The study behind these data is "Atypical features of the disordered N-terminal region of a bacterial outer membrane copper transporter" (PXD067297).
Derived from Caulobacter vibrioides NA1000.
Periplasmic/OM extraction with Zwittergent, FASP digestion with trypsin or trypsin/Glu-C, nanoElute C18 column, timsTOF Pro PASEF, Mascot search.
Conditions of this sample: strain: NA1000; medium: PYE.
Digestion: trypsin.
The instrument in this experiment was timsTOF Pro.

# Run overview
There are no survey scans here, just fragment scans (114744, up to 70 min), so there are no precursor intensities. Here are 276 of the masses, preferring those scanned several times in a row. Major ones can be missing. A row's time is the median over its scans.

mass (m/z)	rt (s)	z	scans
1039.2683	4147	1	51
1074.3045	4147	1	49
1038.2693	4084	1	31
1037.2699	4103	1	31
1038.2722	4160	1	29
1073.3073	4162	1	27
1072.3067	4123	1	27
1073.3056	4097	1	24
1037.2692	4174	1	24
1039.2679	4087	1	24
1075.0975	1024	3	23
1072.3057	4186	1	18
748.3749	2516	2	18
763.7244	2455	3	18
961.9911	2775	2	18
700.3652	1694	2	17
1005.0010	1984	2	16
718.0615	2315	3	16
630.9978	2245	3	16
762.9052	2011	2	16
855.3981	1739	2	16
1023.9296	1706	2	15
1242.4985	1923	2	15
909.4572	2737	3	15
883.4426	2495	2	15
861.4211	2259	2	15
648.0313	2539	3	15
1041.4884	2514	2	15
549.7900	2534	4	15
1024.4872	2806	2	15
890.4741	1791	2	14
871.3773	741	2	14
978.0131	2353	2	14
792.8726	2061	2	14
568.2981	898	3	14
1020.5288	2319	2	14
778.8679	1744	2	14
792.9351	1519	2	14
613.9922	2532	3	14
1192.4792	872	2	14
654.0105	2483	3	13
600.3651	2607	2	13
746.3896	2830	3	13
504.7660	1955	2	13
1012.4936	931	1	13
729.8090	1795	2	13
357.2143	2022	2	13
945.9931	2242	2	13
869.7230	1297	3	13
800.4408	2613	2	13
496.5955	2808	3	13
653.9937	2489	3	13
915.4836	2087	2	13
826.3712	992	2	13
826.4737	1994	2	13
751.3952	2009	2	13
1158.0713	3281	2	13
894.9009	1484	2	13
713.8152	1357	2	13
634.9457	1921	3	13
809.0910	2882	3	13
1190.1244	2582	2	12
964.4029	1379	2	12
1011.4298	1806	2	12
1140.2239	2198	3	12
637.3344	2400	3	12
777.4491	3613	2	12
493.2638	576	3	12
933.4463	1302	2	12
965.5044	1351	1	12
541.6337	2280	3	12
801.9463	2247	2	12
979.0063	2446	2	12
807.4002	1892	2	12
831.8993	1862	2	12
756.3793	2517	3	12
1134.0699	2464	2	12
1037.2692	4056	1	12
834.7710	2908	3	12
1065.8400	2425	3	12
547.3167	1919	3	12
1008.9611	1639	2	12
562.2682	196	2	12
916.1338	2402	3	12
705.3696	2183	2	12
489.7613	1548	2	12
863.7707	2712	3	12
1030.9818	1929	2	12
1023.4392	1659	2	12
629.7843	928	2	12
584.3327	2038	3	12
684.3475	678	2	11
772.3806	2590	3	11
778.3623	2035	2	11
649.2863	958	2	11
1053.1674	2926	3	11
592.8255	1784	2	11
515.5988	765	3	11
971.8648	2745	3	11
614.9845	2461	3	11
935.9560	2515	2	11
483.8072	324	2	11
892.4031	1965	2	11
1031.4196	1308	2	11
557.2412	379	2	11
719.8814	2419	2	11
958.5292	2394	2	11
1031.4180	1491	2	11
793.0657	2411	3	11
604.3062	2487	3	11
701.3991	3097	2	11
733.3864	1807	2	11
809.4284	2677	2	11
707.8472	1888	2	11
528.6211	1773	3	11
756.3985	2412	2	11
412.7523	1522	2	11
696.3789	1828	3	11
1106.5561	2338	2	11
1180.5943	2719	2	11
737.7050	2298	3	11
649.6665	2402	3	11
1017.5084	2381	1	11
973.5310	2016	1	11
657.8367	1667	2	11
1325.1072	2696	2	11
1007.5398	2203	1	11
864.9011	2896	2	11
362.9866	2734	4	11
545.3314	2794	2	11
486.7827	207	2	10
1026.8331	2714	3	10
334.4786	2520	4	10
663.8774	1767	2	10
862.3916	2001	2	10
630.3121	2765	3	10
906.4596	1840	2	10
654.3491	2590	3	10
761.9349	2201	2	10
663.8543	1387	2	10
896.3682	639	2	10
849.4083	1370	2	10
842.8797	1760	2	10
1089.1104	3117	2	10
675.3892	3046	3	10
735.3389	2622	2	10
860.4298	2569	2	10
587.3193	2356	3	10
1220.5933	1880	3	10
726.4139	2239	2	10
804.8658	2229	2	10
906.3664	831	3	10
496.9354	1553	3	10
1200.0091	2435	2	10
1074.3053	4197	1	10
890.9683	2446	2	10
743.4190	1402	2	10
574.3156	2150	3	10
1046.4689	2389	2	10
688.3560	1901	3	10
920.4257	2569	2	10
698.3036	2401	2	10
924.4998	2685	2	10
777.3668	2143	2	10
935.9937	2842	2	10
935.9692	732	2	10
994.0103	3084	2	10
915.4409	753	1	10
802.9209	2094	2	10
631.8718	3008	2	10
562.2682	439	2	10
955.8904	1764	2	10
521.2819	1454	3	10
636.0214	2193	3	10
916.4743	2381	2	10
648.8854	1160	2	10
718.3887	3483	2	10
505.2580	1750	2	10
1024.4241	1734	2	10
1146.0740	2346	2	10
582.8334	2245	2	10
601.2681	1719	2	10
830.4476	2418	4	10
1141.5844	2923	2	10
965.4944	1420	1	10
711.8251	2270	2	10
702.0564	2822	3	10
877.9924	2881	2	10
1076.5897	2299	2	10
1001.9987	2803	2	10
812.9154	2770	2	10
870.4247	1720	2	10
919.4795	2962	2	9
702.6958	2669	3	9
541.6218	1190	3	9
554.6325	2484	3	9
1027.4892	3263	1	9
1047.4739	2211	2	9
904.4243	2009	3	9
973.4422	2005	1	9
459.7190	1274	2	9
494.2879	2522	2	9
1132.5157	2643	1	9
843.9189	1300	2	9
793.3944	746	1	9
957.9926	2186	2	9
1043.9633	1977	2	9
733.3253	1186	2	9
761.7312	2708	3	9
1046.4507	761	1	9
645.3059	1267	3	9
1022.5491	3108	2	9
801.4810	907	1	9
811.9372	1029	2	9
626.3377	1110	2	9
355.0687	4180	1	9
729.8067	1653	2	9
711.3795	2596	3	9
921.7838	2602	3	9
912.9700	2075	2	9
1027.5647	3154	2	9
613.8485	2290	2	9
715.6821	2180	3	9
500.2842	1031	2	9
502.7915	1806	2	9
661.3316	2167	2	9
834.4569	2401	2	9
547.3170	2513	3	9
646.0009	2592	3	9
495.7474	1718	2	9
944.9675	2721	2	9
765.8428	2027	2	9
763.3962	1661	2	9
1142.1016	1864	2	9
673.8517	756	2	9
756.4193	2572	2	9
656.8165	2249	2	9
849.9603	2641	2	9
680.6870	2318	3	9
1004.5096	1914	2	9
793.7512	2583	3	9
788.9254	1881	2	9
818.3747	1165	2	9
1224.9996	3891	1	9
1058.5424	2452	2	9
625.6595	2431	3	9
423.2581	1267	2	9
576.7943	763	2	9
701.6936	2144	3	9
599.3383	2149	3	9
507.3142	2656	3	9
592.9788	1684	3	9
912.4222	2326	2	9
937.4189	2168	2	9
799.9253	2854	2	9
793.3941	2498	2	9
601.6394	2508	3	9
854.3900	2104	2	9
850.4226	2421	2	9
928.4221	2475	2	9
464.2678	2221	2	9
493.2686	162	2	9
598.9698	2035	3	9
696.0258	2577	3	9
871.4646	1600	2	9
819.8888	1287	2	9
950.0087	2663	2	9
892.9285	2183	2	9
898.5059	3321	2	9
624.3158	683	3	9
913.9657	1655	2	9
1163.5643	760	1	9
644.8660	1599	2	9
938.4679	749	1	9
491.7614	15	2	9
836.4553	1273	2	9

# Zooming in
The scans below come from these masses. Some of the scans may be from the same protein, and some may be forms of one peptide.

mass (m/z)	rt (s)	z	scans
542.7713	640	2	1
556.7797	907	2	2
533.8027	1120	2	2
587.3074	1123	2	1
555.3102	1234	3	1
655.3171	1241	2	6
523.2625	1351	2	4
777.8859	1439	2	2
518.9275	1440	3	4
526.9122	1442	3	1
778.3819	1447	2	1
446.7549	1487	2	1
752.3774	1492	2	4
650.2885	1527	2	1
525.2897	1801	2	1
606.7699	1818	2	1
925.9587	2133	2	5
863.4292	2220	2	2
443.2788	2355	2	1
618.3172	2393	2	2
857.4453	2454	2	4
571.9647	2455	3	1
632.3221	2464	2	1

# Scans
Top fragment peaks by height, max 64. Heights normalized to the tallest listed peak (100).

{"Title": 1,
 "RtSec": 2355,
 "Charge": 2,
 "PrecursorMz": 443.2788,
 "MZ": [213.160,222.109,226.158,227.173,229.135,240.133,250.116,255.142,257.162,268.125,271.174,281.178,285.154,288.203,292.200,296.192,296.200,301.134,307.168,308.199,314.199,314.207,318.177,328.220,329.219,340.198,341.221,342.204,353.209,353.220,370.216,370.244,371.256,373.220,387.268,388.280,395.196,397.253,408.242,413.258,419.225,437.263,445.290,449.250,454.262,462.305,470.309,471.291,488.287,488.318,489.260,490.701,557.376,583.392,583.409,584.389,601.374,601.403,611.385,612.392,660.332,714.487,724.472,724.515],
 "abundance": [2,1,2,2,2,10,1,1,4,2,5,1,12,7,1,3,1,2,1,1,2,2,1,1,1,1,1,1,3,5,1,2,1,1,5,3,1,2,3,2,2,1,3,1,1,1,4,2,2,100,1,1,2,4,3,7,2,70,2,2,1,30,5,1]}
Plausible peptides:
* GNLLTVLR (confidence 99%)
From: Uridylate kinase (pyrH, Q9A705)
Peak assignments:
mz,ion
213.160,internal VL
227.173,internal LL
257.162,a3
271.174,y2-NH3
285.154,b3
288.203,y2
292.200,y5-H2O^2
314.207,internal LTV
328.220,internal LLT
341.221,internal NLL
370.244,y3-NH3
387.268,y3
470.309,y4-H2O
471.291,y4-NH3
488.318,y4
583.392,y5-H2O
601.403,y5
714.487,y6

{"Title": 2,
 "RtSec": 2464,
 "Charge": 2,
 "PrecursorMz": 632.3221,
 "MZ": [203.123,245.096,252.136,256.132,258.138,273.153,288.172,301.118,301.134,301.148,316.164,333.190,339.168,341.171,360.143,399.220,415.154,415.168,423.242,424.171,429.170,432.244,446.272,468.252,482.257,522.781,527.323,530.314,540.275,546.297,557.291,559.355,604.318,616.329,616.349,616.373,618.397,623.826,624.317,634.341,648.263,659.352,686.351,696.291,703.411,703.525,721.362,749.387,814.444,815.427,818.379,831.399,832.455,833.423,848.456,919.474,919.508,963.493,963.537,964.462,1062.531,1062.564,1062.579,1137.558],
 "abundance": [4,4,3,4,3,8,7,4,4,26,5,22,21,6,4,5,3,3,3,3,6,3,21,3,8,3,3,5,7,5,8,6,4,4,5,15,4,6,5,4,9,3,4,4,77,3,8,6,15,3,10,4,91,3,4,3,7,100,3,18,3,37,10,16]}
Plausible peptides:
* SNVMESGLLWK (confidence 99%)
From: 3-isopropylmalate dehydrogenase (leuB, Q9ABN3)
Peak assignments:
mz,ion
273.153,a3
301.148,b3
316.164,y2-NH3
333.190,y2
415.168,b4-NH3
446.272,y3
482.257,y8^2
522.781,y9-H2O^2
559.355,y4
616.373,y5
648.263,b6
703.411,y6
814.444,y7-H2O
815.427,y7-NH3
818.379,b8
832.455,y7
963.493,y8
1062.564,y9

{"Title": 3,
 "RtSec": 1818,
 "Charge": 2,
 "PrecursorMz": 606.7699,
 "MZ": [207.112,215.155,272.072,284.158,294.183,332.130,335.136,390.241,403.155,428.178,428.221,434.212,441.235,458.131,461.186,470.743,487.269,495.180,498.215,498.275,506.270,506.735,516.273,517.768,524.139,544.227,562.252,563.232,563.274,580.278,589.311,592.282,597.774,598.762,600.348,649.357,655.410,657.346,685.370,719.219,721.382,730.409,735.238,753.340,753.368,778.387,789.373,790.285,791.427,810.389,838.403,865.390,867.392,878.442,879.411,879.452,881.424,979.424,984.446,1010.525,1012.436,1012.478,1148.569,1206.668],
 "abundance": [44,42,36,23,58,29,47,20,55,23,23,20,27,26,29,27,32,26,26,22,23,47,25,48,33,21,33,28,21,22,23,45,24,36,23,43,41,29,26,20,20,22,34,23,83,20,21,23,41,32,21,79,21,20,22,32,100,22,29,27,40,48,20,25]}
Plausible peptides:
* AEMQC(cam)DALFK (confidence 98%)
From: Uridylate kinase (pyrH, Q9A705)
Peak assignments:
mz,ion
294.183,y2
332.130,b3
390.241,y3-NH3
498.215,y8-NH3^2
506.735,y8^2
562.252,y9-H2O^2
597.774,precursor-H2O^2
735.238,b6
753.368,y6
881.424,y7
1012.478,y8

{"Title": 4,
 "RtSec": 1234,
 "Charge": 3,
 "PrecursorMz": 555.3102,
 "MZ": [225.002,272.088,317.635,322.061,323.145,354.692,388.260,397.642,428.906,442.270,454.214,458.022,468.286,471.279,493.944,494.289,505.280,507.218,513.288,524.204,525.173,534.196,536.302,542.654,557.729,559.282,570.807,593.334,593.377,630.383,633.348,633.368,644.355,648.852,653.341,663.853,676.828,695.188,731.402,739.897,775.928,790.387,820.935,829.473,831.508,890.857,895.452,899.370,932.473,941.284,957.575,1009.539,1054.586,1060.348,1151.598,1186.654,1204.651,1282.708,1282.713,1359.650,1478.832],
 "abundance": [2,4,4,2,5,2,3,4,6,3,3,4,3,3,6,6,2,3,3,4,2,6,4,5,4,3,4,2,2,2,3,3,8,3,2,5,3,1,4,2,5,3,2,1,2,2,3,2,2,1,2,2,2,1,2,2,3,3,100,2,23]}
Plausible peptides:
* NAPVPNNQKAELLQK (confidence 99%)
From: Deoxyhypusine synthase-like protein (CC_0359, Q9AB72)
Peak assignments:
mz,ion
388.260,y3
442.270,internal KAEL
593.334,y10^2
630.383,y5
633.348,y11-NH3^2
653.341,internal PNNQKA
731.402,y13-NH3^2
957.575,y8
1054.586,y9-NH3
1282.713,y11
1478.832,y13

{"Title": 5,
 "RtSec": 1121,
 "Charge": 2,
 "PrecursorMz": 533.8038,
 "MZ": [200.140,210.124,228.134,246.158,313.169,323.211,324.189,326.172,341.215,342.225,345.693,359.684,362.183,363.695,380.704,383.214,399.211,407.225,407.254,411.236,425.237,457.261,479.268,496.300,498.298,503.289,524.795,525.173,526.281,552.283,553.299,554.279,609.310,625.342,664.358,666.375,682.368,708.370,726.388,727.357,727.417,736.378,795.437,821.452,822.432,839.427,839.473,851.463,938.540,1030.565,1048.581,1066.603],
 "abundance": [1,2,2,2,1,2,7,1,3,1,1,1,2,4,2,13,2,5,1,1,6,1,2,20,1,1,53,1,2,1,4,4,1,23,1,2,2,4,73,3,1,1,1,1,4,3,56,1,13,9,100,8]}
Plausible peptides:
* QVITELHAR (confidence 99%)
From: 3-isopropylmalate dehydrogenase (leuB, Q9ABN3)
Peak assignments:
mz,ion
200.140,a2
210.124,b2-H2O
228.134,b2
246.158,y2
313.169,y5^2
323.211,b3-H2O
324.189,b3-NH3
341.215,b3
363.695,y6^2
383.214,y3
411.236,b7^2
425.237,b4-NH3
479.268,y4-NH3
496.300,y4
524.795,precursor-H2O^2
553.299,b5-H2O
554.279,b5-NH3
625.342,y5
666.375,b6-H2O
708.370,y6-H2O
726.388,y6
821.452,b7
822.432,y7-NH3
839.473,y7
938.540,y8
1066.603,precursor

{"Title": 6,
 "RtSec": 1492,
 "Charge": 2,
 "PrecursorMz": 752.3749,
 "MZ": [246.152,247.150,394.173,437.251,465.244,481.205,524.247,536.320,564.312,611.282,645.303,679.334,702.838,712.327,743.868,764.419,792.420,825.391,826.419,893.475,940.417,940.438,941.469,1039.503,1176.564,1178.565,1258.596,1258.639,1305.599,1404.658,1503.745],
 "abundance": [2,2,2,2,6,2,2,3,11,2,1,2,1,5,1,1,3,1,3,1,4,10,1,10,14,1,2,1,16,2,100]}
Plausible peptides:
* VVEHVDITSYDAR (confidence 99%)
From: Deoxyhypusine synthase-like protein (CC_0359, Q9AB72)
Peak assignments:
mz,ion
246.152,y2
437.251,a4
465.244,b4
481.205,internal EHVD
524.247,y4
536.320,a5
564.312,b5
611.282,y5
679.334,b6
702.838,y12^2
712.327,y6
743.868,precursor-NH3^2
792.420,b7
893.475,b8
940.438,y8
1039.503,y9
1176.564,y10
1258.596,b11
1305.599,y11
1404.658,y12
1503.745,precursor

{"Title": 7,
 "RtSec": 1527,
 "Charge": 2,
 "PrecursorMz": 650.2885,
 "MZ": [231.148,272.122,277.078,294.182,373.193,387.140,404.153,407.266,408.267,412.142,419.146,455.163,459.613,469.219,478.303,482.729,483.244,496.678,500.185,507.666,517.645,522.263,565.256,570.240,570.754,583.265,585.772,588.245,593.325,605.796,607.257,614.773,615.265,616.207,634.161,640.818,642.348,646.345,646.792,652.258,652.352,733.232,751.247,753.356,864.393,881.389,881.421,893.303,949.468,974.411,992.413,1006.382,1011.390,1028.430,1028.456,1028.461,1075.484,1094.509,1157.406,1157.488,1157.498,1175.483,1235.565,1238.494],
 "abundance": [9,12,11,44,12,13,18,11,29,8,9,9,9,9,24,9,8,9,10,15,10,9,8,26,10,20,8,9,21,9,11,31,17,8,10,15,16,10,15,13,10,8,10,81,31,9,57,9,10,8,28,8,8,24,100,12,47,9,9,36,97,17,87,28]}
Compared with scan 3, the neutral mass is about 87.04 Da heavier. Shared peaks include that scan's y2, y6 and y7.
Plausible peptides:
* AAEM(ox)QC(cam)DALFK (confidence 99%)
From: Uridylate kinase (pyrH, Q9A705)
Peak assignments:
mz,ion
272.122,b3
294.182,y2
407.266,y3
478.303,y4
570.240,y9-H2O^2
593.325,y5
614.773,y10^2
753.356,y6
864.393,y7-NH3
881.421,y7
893.303,b8
1006.382,b9
1028.456,y8
1157.498,y9

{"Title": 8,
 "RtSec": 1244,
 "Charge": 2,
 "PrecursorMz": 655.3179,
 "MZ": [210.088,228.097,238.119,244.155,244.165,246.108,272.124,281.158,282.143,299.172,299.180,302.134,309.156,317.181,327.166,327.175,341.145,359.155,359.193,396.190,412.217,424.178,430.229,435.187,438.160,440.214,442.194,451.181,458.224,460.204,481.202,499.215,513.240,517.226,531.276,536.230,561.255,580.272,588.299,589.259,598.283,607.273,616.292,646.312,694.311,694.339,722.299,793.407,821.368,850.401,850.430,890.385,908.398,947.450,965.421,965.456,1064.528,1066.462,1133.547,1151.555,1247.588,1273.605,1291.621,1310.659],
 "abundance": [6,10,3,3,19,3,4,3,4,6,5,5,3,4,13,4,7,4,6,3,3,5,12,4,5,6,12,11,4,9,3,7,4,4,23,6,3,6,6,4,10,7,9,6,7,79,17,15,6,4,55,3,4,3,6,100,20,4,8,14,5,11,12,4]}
Plausible peptides:
* GTSVDGVYTADPK (confidence 99%)
From: Uridylate kinase (pyrH, Q9A705)
Peak assignments:
mz,ion
228.097,b3-H2O
244.165,y2
246.108,b3
272.124,internal VDG
302.134,internal SVD
327.166,b4-H2O
359.155,internal SVDG
359.193,y3
412.217,y4-H2O
430.229,y4
435.187,internal DGVY
442.194,b5-H2O
451.181,internal YTAD
460.204,b5
499.215,b6-H2O
517.226,b6
531.276,y5
588.299,a7
598.283,b7-H2O
616.292,b7
646.312,precursor-H2O^2
694.339,y6
793.407,y7
850.430,y8
947.450,y9-H2O
965.456,y9
1064.528,y10
1066.462,b11
1133.547,y11-H2O
1151.555,y11

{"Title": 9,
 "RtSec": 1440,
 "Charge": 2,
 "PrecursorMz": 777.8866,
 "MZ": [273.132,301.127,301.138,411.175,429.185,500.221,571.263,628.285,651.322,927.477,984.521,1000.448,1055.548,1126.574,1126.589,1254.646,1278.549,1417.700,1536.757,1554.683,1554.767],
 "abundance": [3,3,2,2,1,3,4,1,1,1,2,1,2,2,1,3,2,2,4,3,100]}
Plausible peptides:
* HYQAAGPVDDNVLR (confidence 90%)
From: Deoxyhypusine synthase-like protein (CC_0359, Q9AB72)
Peak assignments:
mz,ion
273.132,a2
301.127,b2
411.175,b3-H2O
429.185,b3
500.221,b4
571.263,b5
628.285,b6
927.477,y8
984.521,y9
1055.548,y10
1126.589,y11
1254.646,y12
1417.700,y13
1554.767,precursor

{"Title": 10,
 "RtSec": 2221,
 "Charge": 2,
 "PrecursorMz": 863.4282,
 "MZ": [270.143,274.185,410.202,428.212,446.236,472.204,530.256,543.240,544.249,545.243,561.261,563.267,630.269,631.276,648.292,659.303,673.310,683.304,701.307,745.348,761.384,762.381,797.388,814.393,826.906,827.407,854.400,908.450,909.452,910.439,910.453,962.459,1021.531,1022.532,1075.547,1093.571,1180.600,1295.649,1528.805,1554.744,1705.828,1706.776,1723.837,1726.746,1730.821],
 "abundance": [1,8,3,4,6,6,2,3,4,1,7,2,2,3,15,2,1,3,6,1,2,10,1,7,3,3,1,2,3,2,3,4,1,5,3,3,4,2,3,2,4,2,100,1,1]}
Plausible peptides:
* DTARAADIFNMALADK isolated at M+3 (confidence 60%)
From: Deoxyhypusine synthase-like protein (CC_0359, Q9AB72), if the peptide is right
Peak assignments:
mz,ion
683.304,b7-H2O
701.307,b7
745.348,y7-NH3
762.381,y7
797.388,b8-NH3
814.393,b8
909.452,y8
910.453,y8+i
1022.532,y9

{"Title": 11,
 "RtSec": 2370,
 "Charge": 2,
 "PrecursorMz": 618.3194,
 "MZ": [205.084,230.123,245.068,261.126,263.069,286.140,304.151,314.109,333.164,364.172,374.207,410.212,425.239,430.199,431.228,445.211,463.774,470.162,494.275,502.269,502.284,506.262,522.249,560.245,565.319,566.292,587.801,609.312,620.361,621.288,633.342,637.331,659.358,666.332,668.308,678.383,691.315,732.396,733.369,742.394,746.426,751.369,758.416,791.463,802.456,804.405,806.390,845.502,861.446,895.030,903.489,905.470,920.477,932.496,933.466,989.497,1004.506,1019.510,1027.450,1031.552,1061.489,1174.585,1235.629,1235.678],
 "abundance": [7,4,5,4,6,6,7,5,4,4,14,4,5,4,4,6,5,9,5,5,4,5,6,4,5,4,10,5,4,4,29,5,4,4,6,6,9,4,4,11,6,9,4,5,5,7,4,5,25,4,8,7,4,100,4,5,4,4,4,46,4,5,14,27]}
Plausible peptides:
* KPYLMIDAVAD (confidence 98%)
From: Deoxyhypusine synthase-like protein (CC_0359, Q9AB72)
Peak assignments:
mz,ion
205.084,y2
286.140,y3-H2O
304.151,y3
374.207,internal PYL
431.228,b7^2
609.312,precursor-H2O^2
633.342,b5
746.426,b6
861.446,b7
932.496,b8
1031.552,b9
1235.629,precursor

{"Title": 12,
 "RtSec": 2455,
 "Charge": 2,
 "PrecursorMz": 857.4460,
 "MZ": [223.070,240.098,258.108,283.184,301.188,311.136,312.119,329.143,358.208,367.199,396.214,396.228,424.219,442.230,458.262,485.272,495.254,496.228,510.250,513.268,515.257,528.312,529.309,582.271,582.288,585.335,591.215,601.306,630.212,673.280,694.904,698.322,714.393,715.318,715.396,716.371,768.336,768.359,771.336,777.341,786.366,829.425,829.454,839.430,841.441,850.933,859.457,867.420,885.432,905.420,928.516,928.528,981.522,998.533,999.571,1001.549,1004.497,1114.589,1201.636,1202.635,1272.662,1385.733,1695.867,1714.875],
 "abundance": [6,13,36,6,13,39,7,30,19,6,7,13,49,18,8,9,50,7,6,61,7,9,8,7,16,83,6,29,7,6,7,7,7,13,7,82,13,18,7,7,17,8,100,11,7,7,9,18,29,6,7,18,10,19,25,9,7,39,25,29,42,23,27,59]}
Plausible peptides:
* EQALASDAVLMGAVGGPK (confidence 50%)
* EQAIASDAVLMGAVGGPK (confidence 50%)
The sequence fits with Ile and with Leu.
From: 3-isopropylmalate dehydrogenase (leuB, Q9ABN3)
Peak assignments (first sequence):
mz,ion
240.098,b2-H2O
258.108,b2
301.188,y3
311.136,b3-H2O
312.119,b3-NH3
329.143,b3
358.208,y4
424.219,b4-H2O
442.230,b4
485.272,a5
495.254,b5-H2O
513.268,b5
528.312,y6
582.288,b6-H2O
585.335,y7
601.306,y13^2
715.318,b7
716.371,y8
768.359,b8-H2O
786.366,b8
829.454,y9
867.420,b9-H2O
885.432,b9
928.528,y10
998.533,b10
999.571,y11
1114.589,y12
1201.636,y13
1202.635,y13+i
1272.662,y14
1385.733,y15

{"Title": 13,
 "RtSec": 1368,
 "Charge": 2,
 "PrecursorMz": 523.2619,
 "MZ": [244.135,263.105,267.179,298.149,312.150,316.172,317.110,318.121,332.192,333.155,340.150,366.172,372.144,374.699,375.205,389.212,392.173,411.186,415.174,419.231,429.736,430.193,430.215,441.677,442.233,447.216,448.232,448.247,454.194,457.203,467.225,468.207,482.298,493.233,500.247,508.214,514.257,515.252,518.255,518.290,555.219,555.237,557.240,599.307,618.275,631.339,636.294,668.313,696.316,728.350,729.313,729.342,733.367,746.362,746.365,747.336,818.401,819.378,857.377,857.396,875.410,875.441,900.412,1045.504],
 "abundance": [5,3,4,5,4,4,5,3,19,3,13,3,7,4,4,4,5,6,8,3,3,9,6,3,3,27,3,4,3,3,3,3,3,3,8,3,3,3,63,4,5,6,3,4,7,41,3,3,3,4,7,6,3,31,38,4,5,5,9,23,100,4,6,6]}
Plausible peptides:
* GIEDLADGQK (confidence 99%)
From: 3-isopropylmalate dehydrogenase (leuB, Q9ABN3)
Peak assignments:
mz,ion
316.172,y6^2
332.192,y3
415.174,b4
430.193,y4-NH3
447.216,y4
500.247,y5-H2O
514.257,precursor-H2O^2
518.255,y5
599.307,b6
631.339,y6
696.316,b7-H2O
728.350,y7-H2O
729.342,y7-NH3
746.365,y7
857.396,y8-H2O
875.410,y8

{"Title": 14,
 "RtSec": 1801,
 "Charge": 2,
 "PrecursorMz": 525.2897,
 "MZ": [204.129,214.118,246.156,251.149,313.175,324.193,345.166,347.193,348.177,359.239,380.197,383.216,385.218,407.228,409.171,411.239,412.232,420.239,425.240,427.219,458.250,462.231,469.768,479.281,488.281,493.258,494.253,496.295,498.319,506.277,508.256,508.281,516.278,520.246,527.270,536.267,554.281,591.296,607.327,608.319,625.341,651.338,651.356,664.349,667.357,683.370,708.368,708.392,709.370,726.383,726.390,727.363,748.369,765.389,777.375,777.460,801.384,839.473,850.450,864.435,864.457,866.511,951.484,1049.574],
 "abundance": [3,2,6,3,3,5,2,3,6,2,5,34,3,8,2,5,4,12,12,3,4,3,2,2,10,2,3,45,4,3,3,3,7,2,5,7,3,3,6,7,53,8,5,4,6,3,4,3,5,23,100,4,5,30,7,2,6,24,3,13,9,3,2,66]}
Relative to scan 5, this peptide measures about 17.03 Da lighter. Shared peaks include that scan's y2, y3, y4, y5, y5^2, y6 and y7. Shifted by that mass: scan 5's b3 to 324.193.
Plausible peptides:
* (pyro)-QVITELHAR (confidence 99%)
From: 3-isopropylmalate dehydrogenase (leuB, Q9ABN3)
Peak assignments:
mz,ion
246.156,y2
251.149,internal LH
313.175,y5^2
324.193,b3
383.216,y3
407.228,b4-H2O
411.239,y7-H2O^2
420.239,y7^2
425.240,b4
469.768,y8^2
479.281,y4-NH3
496.295,y4
516.278,precursor-H2O^2
536.267,b5-H2O
554.281,b5
607.327,y5-H2O
608.319,y5-NH3
625.341,y5
667.357,b6
708.368,y6-H2O
709.370,y6-NH3
726.390,y6
839.473,y7
1049.574,precursor

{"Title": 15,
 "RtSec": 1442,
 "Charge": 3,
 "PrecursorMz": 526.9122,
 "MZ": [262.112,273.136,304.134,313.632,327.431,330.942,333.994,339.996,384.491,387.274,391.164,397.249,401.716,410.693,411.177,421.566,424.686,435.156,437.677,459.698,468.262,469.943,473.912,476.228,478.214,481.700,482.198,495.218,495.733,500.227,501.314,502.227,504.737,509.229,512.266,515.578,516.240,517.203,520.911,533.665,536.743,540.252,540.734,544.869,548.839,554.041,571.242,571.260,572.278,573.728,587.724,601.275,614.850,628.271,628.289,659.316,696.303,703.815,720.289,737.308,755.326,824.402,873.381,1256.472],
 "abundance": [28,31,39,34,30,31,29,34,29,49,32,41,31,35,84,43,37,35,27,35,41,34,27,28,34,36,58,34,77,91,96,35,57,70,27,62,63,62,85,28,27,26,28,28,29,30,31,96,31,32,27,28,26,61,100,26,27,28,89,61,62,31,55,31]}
Plausible peptides:
* HYQAAGPVDDNVLR, carrying an aluminium ion in place of three protons (+23.958 Da) at an undetermined site (confidence 40%)
From: Deoxyhypusine synthase-like protein (CC_0359, Q9AB72), if the peptide is right
Peak assignments:
mz,ion
273.136,a2
387.274,y3
411.177,b3-H2O
476.228,y8^2
495.733,y9-H2O^2
500.227,b4
501.314,y4
504.737,y9^2
520.911,precursor-H2O^3
540.252,y10^2
571.260,b5
587.724,b11-H2O^2
628.289,b6
737.308,y6-H2O
755.326,y6
824.402,b8

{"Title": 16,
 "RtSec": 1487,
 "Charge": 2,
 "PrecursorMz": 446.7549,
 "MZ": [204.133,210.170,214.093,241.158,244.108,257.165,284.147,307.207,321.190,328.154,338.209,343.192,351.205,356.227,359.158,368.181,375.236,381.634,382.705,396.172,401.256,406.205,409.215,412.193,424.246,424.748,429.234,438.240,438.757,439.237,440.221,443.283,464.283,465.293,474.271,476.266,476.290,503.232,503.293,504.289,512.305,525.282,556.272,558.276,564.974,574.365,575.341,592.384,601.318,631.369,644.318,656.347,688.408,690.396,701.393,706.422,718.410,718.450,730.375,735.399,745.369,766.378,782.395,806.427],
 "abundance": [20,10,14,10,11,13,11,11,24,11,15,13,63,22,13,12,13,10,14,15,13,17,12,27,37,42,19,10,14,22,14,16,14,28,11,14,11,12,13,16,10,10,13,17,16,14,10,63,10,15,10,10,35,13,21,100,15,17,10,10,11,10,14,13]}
Plausible peptides:
* WNKLFGK (confidence 99%)
From: Deoxyhypusine synthase-like protein (CC_0359, Q9AB72)
Peak assignments:
mz,ion
204.133,y2
351.205,y3
356.227,internal NKL
412.193,b3-NH3
438.240,precursor-NH3^2
464.283,y4
503.293,internal NKLF
525.282,b4-NH3
592.384,y5
706.422,y6

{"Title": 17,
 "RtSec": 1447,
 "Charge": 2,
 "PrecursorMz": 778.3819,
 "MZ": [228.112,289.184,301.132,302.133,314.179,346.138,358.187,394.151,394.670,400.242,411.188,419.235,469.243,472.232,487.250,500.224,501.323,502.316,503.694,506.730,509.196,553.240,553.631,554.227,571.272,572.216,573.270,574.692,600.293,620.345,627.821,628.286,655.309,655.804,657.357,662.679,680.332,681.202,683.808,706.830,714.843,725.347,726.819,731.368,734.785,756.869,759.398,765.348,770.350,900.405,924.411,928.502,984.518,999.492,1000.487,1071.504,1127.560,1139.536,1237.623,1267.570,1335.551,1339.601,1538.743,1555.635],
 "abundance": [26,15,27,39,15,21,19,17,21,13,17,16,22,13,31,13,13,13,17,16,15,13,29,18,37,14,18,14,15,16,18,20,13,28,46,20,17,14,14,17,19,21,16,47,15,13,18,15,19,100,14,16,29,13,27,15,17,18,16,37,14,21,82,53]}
Plausible peptides:
* HYQAAGPVDDNVLR isolated at M+1 (confidence 75%)
* HYQAAGPVDDNVLR(cit) (confidence 10%)
The 1 Da shift has two readings: isotope or deamidation.
From: Deoxyhypusine synthase-like protein (CC_0359, Q9AB72)
Peak assignments (first sequence):
mz,ion
301.132,b2
411.188,b3-H2O
472.232,a4
500.224,b4
501.323,y4
554.227,b5-NH3
571.272,b5
600.293,a6
627.821,y12^2
628.286,b6
725.347,b7
731.368,y6
984.518,y9
1237.623,y12-NH3
1267.570,b12

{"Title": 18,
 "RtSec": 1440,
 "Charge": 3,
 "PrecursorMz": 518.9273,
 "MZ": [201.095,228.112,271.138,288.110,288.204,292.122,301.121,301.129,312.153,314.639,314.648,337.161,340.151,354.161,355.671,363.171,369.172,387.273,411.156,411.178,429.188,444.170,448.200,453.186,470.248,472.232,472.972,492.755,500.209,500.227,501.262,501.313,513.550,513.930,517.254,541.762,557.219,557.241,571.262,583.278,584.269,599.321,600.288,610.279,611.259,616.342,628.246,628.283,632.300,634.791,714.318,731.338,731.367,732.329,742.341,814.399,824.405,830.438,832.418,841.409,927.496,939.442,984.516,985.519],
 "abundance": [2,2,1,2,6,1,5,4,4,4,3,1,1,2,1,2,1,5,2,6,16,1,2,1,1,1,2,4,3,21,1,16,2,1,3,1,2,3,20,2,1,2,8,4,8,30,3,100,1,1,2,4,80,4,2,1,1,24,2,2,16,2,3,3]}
The same neutral mass as scan 9, in a different charge state and at about the same time. The peaks in common include that scan's b2, b3, b4, b5, b6, y8 and y9.
Plausible peptides:
* HYQAAGPVDDNVLR (confidence 99%)
From: Deoxyhypusine synthase-like protein (CC_0359, Q9AB72)
Peak assignments:
mz,ion
288.204,y2
301.129,b2
312.153,internal PVD
314.648,b6^2
354.161,b7-H2O^2
363.171,b7^2
387.273,y3
411.178,b3-H2O
429.188,b3
444.170,internal VDDN
472.232,a4
492.755,y9^2
500.227,b4
501.313,y4
571.262,b5
599.321,y5-NH3
600.288,a6
610.279,b6-H2O
611.259,b6-NH3
616.342,y5
628.283,b6
731.367,y6
824.405,b8
830.438,y7
927.496,y8
939.442,b9
984.516,y9
985.519,y9+i

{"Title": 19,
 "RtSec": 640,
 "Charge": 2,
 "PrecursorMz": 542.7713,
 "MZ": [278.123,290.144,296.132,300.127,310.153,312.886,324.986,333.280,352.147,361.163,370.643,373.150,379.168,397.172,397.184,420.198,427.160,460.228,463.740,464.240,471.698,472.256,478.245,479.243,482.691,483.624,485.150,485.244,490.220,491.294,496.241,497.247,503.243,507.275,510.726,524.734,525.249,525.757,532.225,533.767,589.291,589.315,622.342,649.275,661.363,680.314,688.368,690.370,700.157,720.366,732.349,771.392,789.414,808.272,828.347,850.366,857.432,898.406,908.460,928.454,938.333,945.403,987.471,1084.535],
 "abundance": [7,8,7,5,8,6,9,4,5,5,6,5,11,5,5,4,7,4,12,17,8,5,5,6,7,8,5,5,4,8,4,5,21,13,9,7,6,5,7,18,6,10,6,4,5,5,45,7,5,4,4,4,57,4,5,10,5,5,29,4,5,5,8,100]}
Plausible peptides:
* GTHTVVAEDR (confidence 99%)
From: Uridylate kinase (pyrH, Q9A705)
Peak assignments:
mz,ion
278.123,b3-H2O
290.144,y2
296.132,b3
379.168,b4-H2O
397.184,b4
463.740,y8^2
478.245,b5-H2O
490.220,y4
533.767,precursor-H2O^2
589.291,y5
688.368,y6
771.392,y7-H2O
789.414,y7
908.460,y8-H2O
1084.535,precursor

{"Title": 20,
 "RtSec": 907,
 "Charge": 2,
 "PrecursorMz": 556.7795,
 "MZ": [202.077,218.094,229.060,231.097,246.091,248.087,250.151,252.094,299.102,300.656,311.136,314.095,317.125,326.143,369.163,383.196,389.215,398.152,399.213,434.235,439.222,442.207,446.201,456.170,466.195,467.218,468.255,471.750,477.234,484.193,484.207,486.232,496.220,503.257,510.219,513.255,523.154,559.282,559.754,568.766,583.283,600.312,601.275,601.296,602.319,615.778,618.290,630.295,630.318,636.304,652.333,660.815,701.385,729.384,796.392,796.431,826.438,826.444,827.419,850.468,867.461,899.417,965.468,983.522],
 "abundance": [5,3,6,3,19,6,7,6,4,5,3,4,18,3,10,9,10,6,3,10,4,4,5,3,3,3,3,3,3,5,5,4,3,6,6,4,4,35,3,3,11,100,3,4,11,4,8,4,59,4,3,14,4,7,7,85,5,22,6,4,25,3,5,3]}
Plausible peptides:
* MNAPVPNNQK (confidence 99%)
From: Deoxyhypusine synthase-like protein (CC_0359, Q9AB72)
Peak assignments:
mz,ion
218.094,a2
229.060,b2-NH3
246.091,b2
300.656,y5^2
317.125,b3
326.143,internal PNN
389.215,y3
434.235,y8^2
486.232,y4-NH3
496.220,b5-NH3
503.257,y4
513.255,b5
583.283,y5-NH3
600.312,y5
796.431,y7
867.461,y8
Looks chimeric with: GDDPVAPTADR [z=2] - y5 559.282, y6 630.318, y7 729.384, y8 826.444

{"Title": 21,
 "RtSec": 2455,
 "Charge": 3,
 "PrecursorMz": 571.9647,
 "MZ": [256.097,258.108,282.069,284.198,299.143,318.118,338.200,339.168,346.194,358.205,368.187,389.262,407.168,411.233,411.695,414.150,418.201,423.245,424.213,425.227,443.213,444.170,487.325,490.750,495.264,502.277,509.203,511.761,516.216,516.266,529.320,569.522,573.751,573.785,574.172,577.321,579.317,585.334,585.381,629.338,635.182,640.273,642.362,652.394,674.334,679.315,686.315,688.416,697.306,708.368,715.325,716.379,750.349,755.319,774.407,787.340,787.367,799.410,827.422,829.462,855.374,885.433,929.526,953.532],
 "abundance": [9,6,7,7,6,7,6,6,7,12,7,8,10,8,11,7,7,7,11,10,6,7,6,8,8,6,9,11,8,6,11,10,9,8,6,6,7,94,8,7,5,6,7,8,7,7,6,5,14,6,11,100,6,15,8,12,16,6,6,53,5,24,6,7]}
Plausible peptides:
* EQALASDAVLMGAVGGPK (confidence 45%)
* EQAIASDAVLMGAVGGPK (confidence 45%)
The sequence fits with Ile and with Leu.
From: 3-isopropylmalate dehydrogenase (leuB, Q9ABN3)
Peak assignments (first sequence):
mz,ion
258.108,b2
284.198,internal AVL
358.205,y4
424.213,b4-H2O
495.264,b5-H2O
585.334,y7
697.306,b7-H2O
715.325,b7
716.379,y8
829.462,y9
885.433,b9

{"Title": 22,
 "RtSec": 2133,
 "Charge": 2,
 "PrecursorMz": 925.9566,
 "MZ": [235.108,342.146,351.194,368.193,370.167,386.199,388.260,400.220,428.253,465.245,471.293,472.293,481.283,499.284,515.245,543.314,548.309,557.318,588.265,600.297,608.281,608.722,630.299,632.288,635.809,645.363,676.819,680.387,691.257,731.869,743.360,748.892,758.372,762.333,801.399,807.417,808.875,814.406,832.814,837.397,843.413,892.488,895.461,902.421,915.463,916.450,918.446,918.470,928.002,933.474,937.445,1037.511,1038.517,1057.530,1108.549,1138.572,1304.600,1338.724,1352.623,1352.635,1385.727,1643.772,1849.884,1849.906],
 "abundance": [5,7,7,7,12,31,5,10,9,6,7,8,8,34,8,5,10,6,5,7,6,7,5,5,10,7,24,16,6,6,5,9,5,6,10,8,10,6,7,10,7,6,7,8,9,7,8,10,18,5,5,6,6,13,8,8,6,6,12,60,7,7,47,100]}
Plausible peptides:
* VQSAIPM(ox)ATVC(cam)EPYIR (confidence 90%)
From: Uridylate kinase (pyrH, Q9A705)
Peak assignments:
mz,ion
368.193,b4-H2O
386.199,b4
400.220,internal QSAI
471.293,a5
481.283,b5-H2O
499.284,b5
548.309,y4
676.819,y11^2
814.406,b8
837.397,y6
915.463,b9
918.446,y7-H2O
1037.511,y8
1038.517,y8+i
1108.549,y9
1352.635,y11

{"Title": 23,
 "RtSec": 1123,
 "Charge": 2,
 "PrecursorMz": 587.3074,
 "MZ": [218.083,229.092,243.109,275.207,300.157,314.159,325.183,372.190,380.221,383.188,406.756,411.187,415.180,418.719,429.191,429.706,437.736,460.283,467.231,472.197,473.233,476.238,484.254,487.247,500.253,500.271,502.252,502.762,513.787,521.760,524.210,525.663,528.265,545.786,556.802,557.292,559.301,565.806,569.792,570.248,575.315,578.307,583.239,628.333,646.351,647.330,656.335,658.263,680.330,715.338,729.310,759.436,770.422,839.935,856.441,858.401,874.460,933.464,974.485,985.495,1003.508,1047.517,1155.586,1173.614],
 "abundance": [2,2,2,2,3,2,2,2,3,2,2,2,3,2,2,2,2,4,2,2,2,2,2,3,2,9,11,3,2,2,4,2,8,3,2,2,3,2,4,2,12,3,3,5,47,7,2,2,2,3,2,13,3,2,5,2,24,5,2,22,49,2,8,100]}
Against scan 13, this peptide measures about 128.09 Da heavier. Shared peaks include that scan's b4. Moved by the same mass, divided by the ion's charge: that scan's y3 to 460.283 (y4 here), y4 to 575.315 (y5 here), y5 to 646.351 (y6 here), y6 to 759.436 (y7 here), y6^2 to 380.221 (y7^2 here).
Plausible peptides:
* GIEDLADGQKK (confidence 99%)
From: 3-isopropylmalate dehydrogenase (leuB, Q9ABN3)
Peak assignments:
mz,ion
275.207,y2
300.157,b3
380.221,y7^2
415.180,b4
437.736,y8^2
460.283,y4
500.271,a5
502.252,y9^2
528.265,b5
575.315,y5
578.307,precursor-H2O^2
628.333,y6-H2O
646.351,y6
759.436,y7
856.441,y8-H2O
874.460,y8
985.495,y9-H2O
1003.508,y9
1173.614,precursor

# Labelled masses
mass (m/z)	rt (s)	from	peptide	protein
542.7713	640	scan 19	GTHTVVAEDR	pyrH
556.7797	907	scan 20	MNAPVPNNQK	CC_0359
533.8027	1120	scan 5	QVITELHAR	leuB
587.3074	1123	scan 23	GIEDLADGQKK	leuB
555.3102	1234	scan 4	NAPVPNNQKAELLQK	CC_0359
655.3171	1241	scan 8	GTSVDGVYTADPK	pyrH
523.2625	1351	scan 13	GIEDLADGQK	leuB
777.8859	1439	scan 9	HYQAAGPVDDNVLR	CC_0359
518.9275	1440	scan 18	HYQAAGPVDDNVLR	CC_0359
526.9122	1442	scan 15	HYQAAGPVDDNVLR with an aluminium ion in place of three protons (+23.958 Da) (unlocalised) (only a guess)	CC_0359, if the peptide is right
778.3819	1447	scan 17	HYQAAGPVDDNVLR isolated at M+1 (uncertain)	CC_0359
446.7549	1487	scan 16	WNKLFGK	CC_0359
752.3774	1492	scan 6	VVEHVDITSYDAR	CC_0359
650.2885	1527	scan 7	AAEM(ox)QC(cam)DALFK	pyrH
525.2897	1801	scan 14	(pyro)-QVITELHAR	leuB
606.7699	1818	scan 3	AEMQC(cam)DALFK	pyrH
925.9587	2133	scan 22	VQSAIPM(ox)ATVC(cam)EPYIR	pyrH
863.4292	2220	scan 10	DTARAADIFNMALADK isolated at M+3 (uncertain)	CC_0359, if the peptide is right
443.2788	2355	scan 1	GNLLTVLR	pyrH
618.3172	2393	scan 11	KPYLMIDAVAD	CC_0359
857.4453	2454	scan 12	EQALASDAVLMGAVGGPK (I or L uncertain)	leuB
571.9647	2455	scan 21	EQALASDAVLMGAVGGPK (I or L uncertain)	leuB
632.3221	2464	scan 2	SNVMESGLLWK	leuB

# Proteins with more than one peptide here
- Scans 1, 3, 7, 8, 19 and 22: 6 peptides of Uridylate kinase (pyrH, Q9A705). These scans cover residues 105-120, 154-177, 225-232 and 235-244 of its 246 residues.
- Scans 2, 5, 12, 13, 14, 21 and 23: 5 peptides of 3-isopropylmalate dehydrogenase (leuB, Q9ABN3). These scans cover residues 56-73, 142-152 and 188-207 of its 350 residues.
- Scans 4, 6, 9, 11, 16, 17, 18 and 20: 6 peptides of Deoxyhypusine synthase-like protein (CC_0359, Q9AB72). These scans cover residues 18-46, 129-142, 239-249 and 361-367 of its 367 residues. Scans 10 and 15 may belong here too.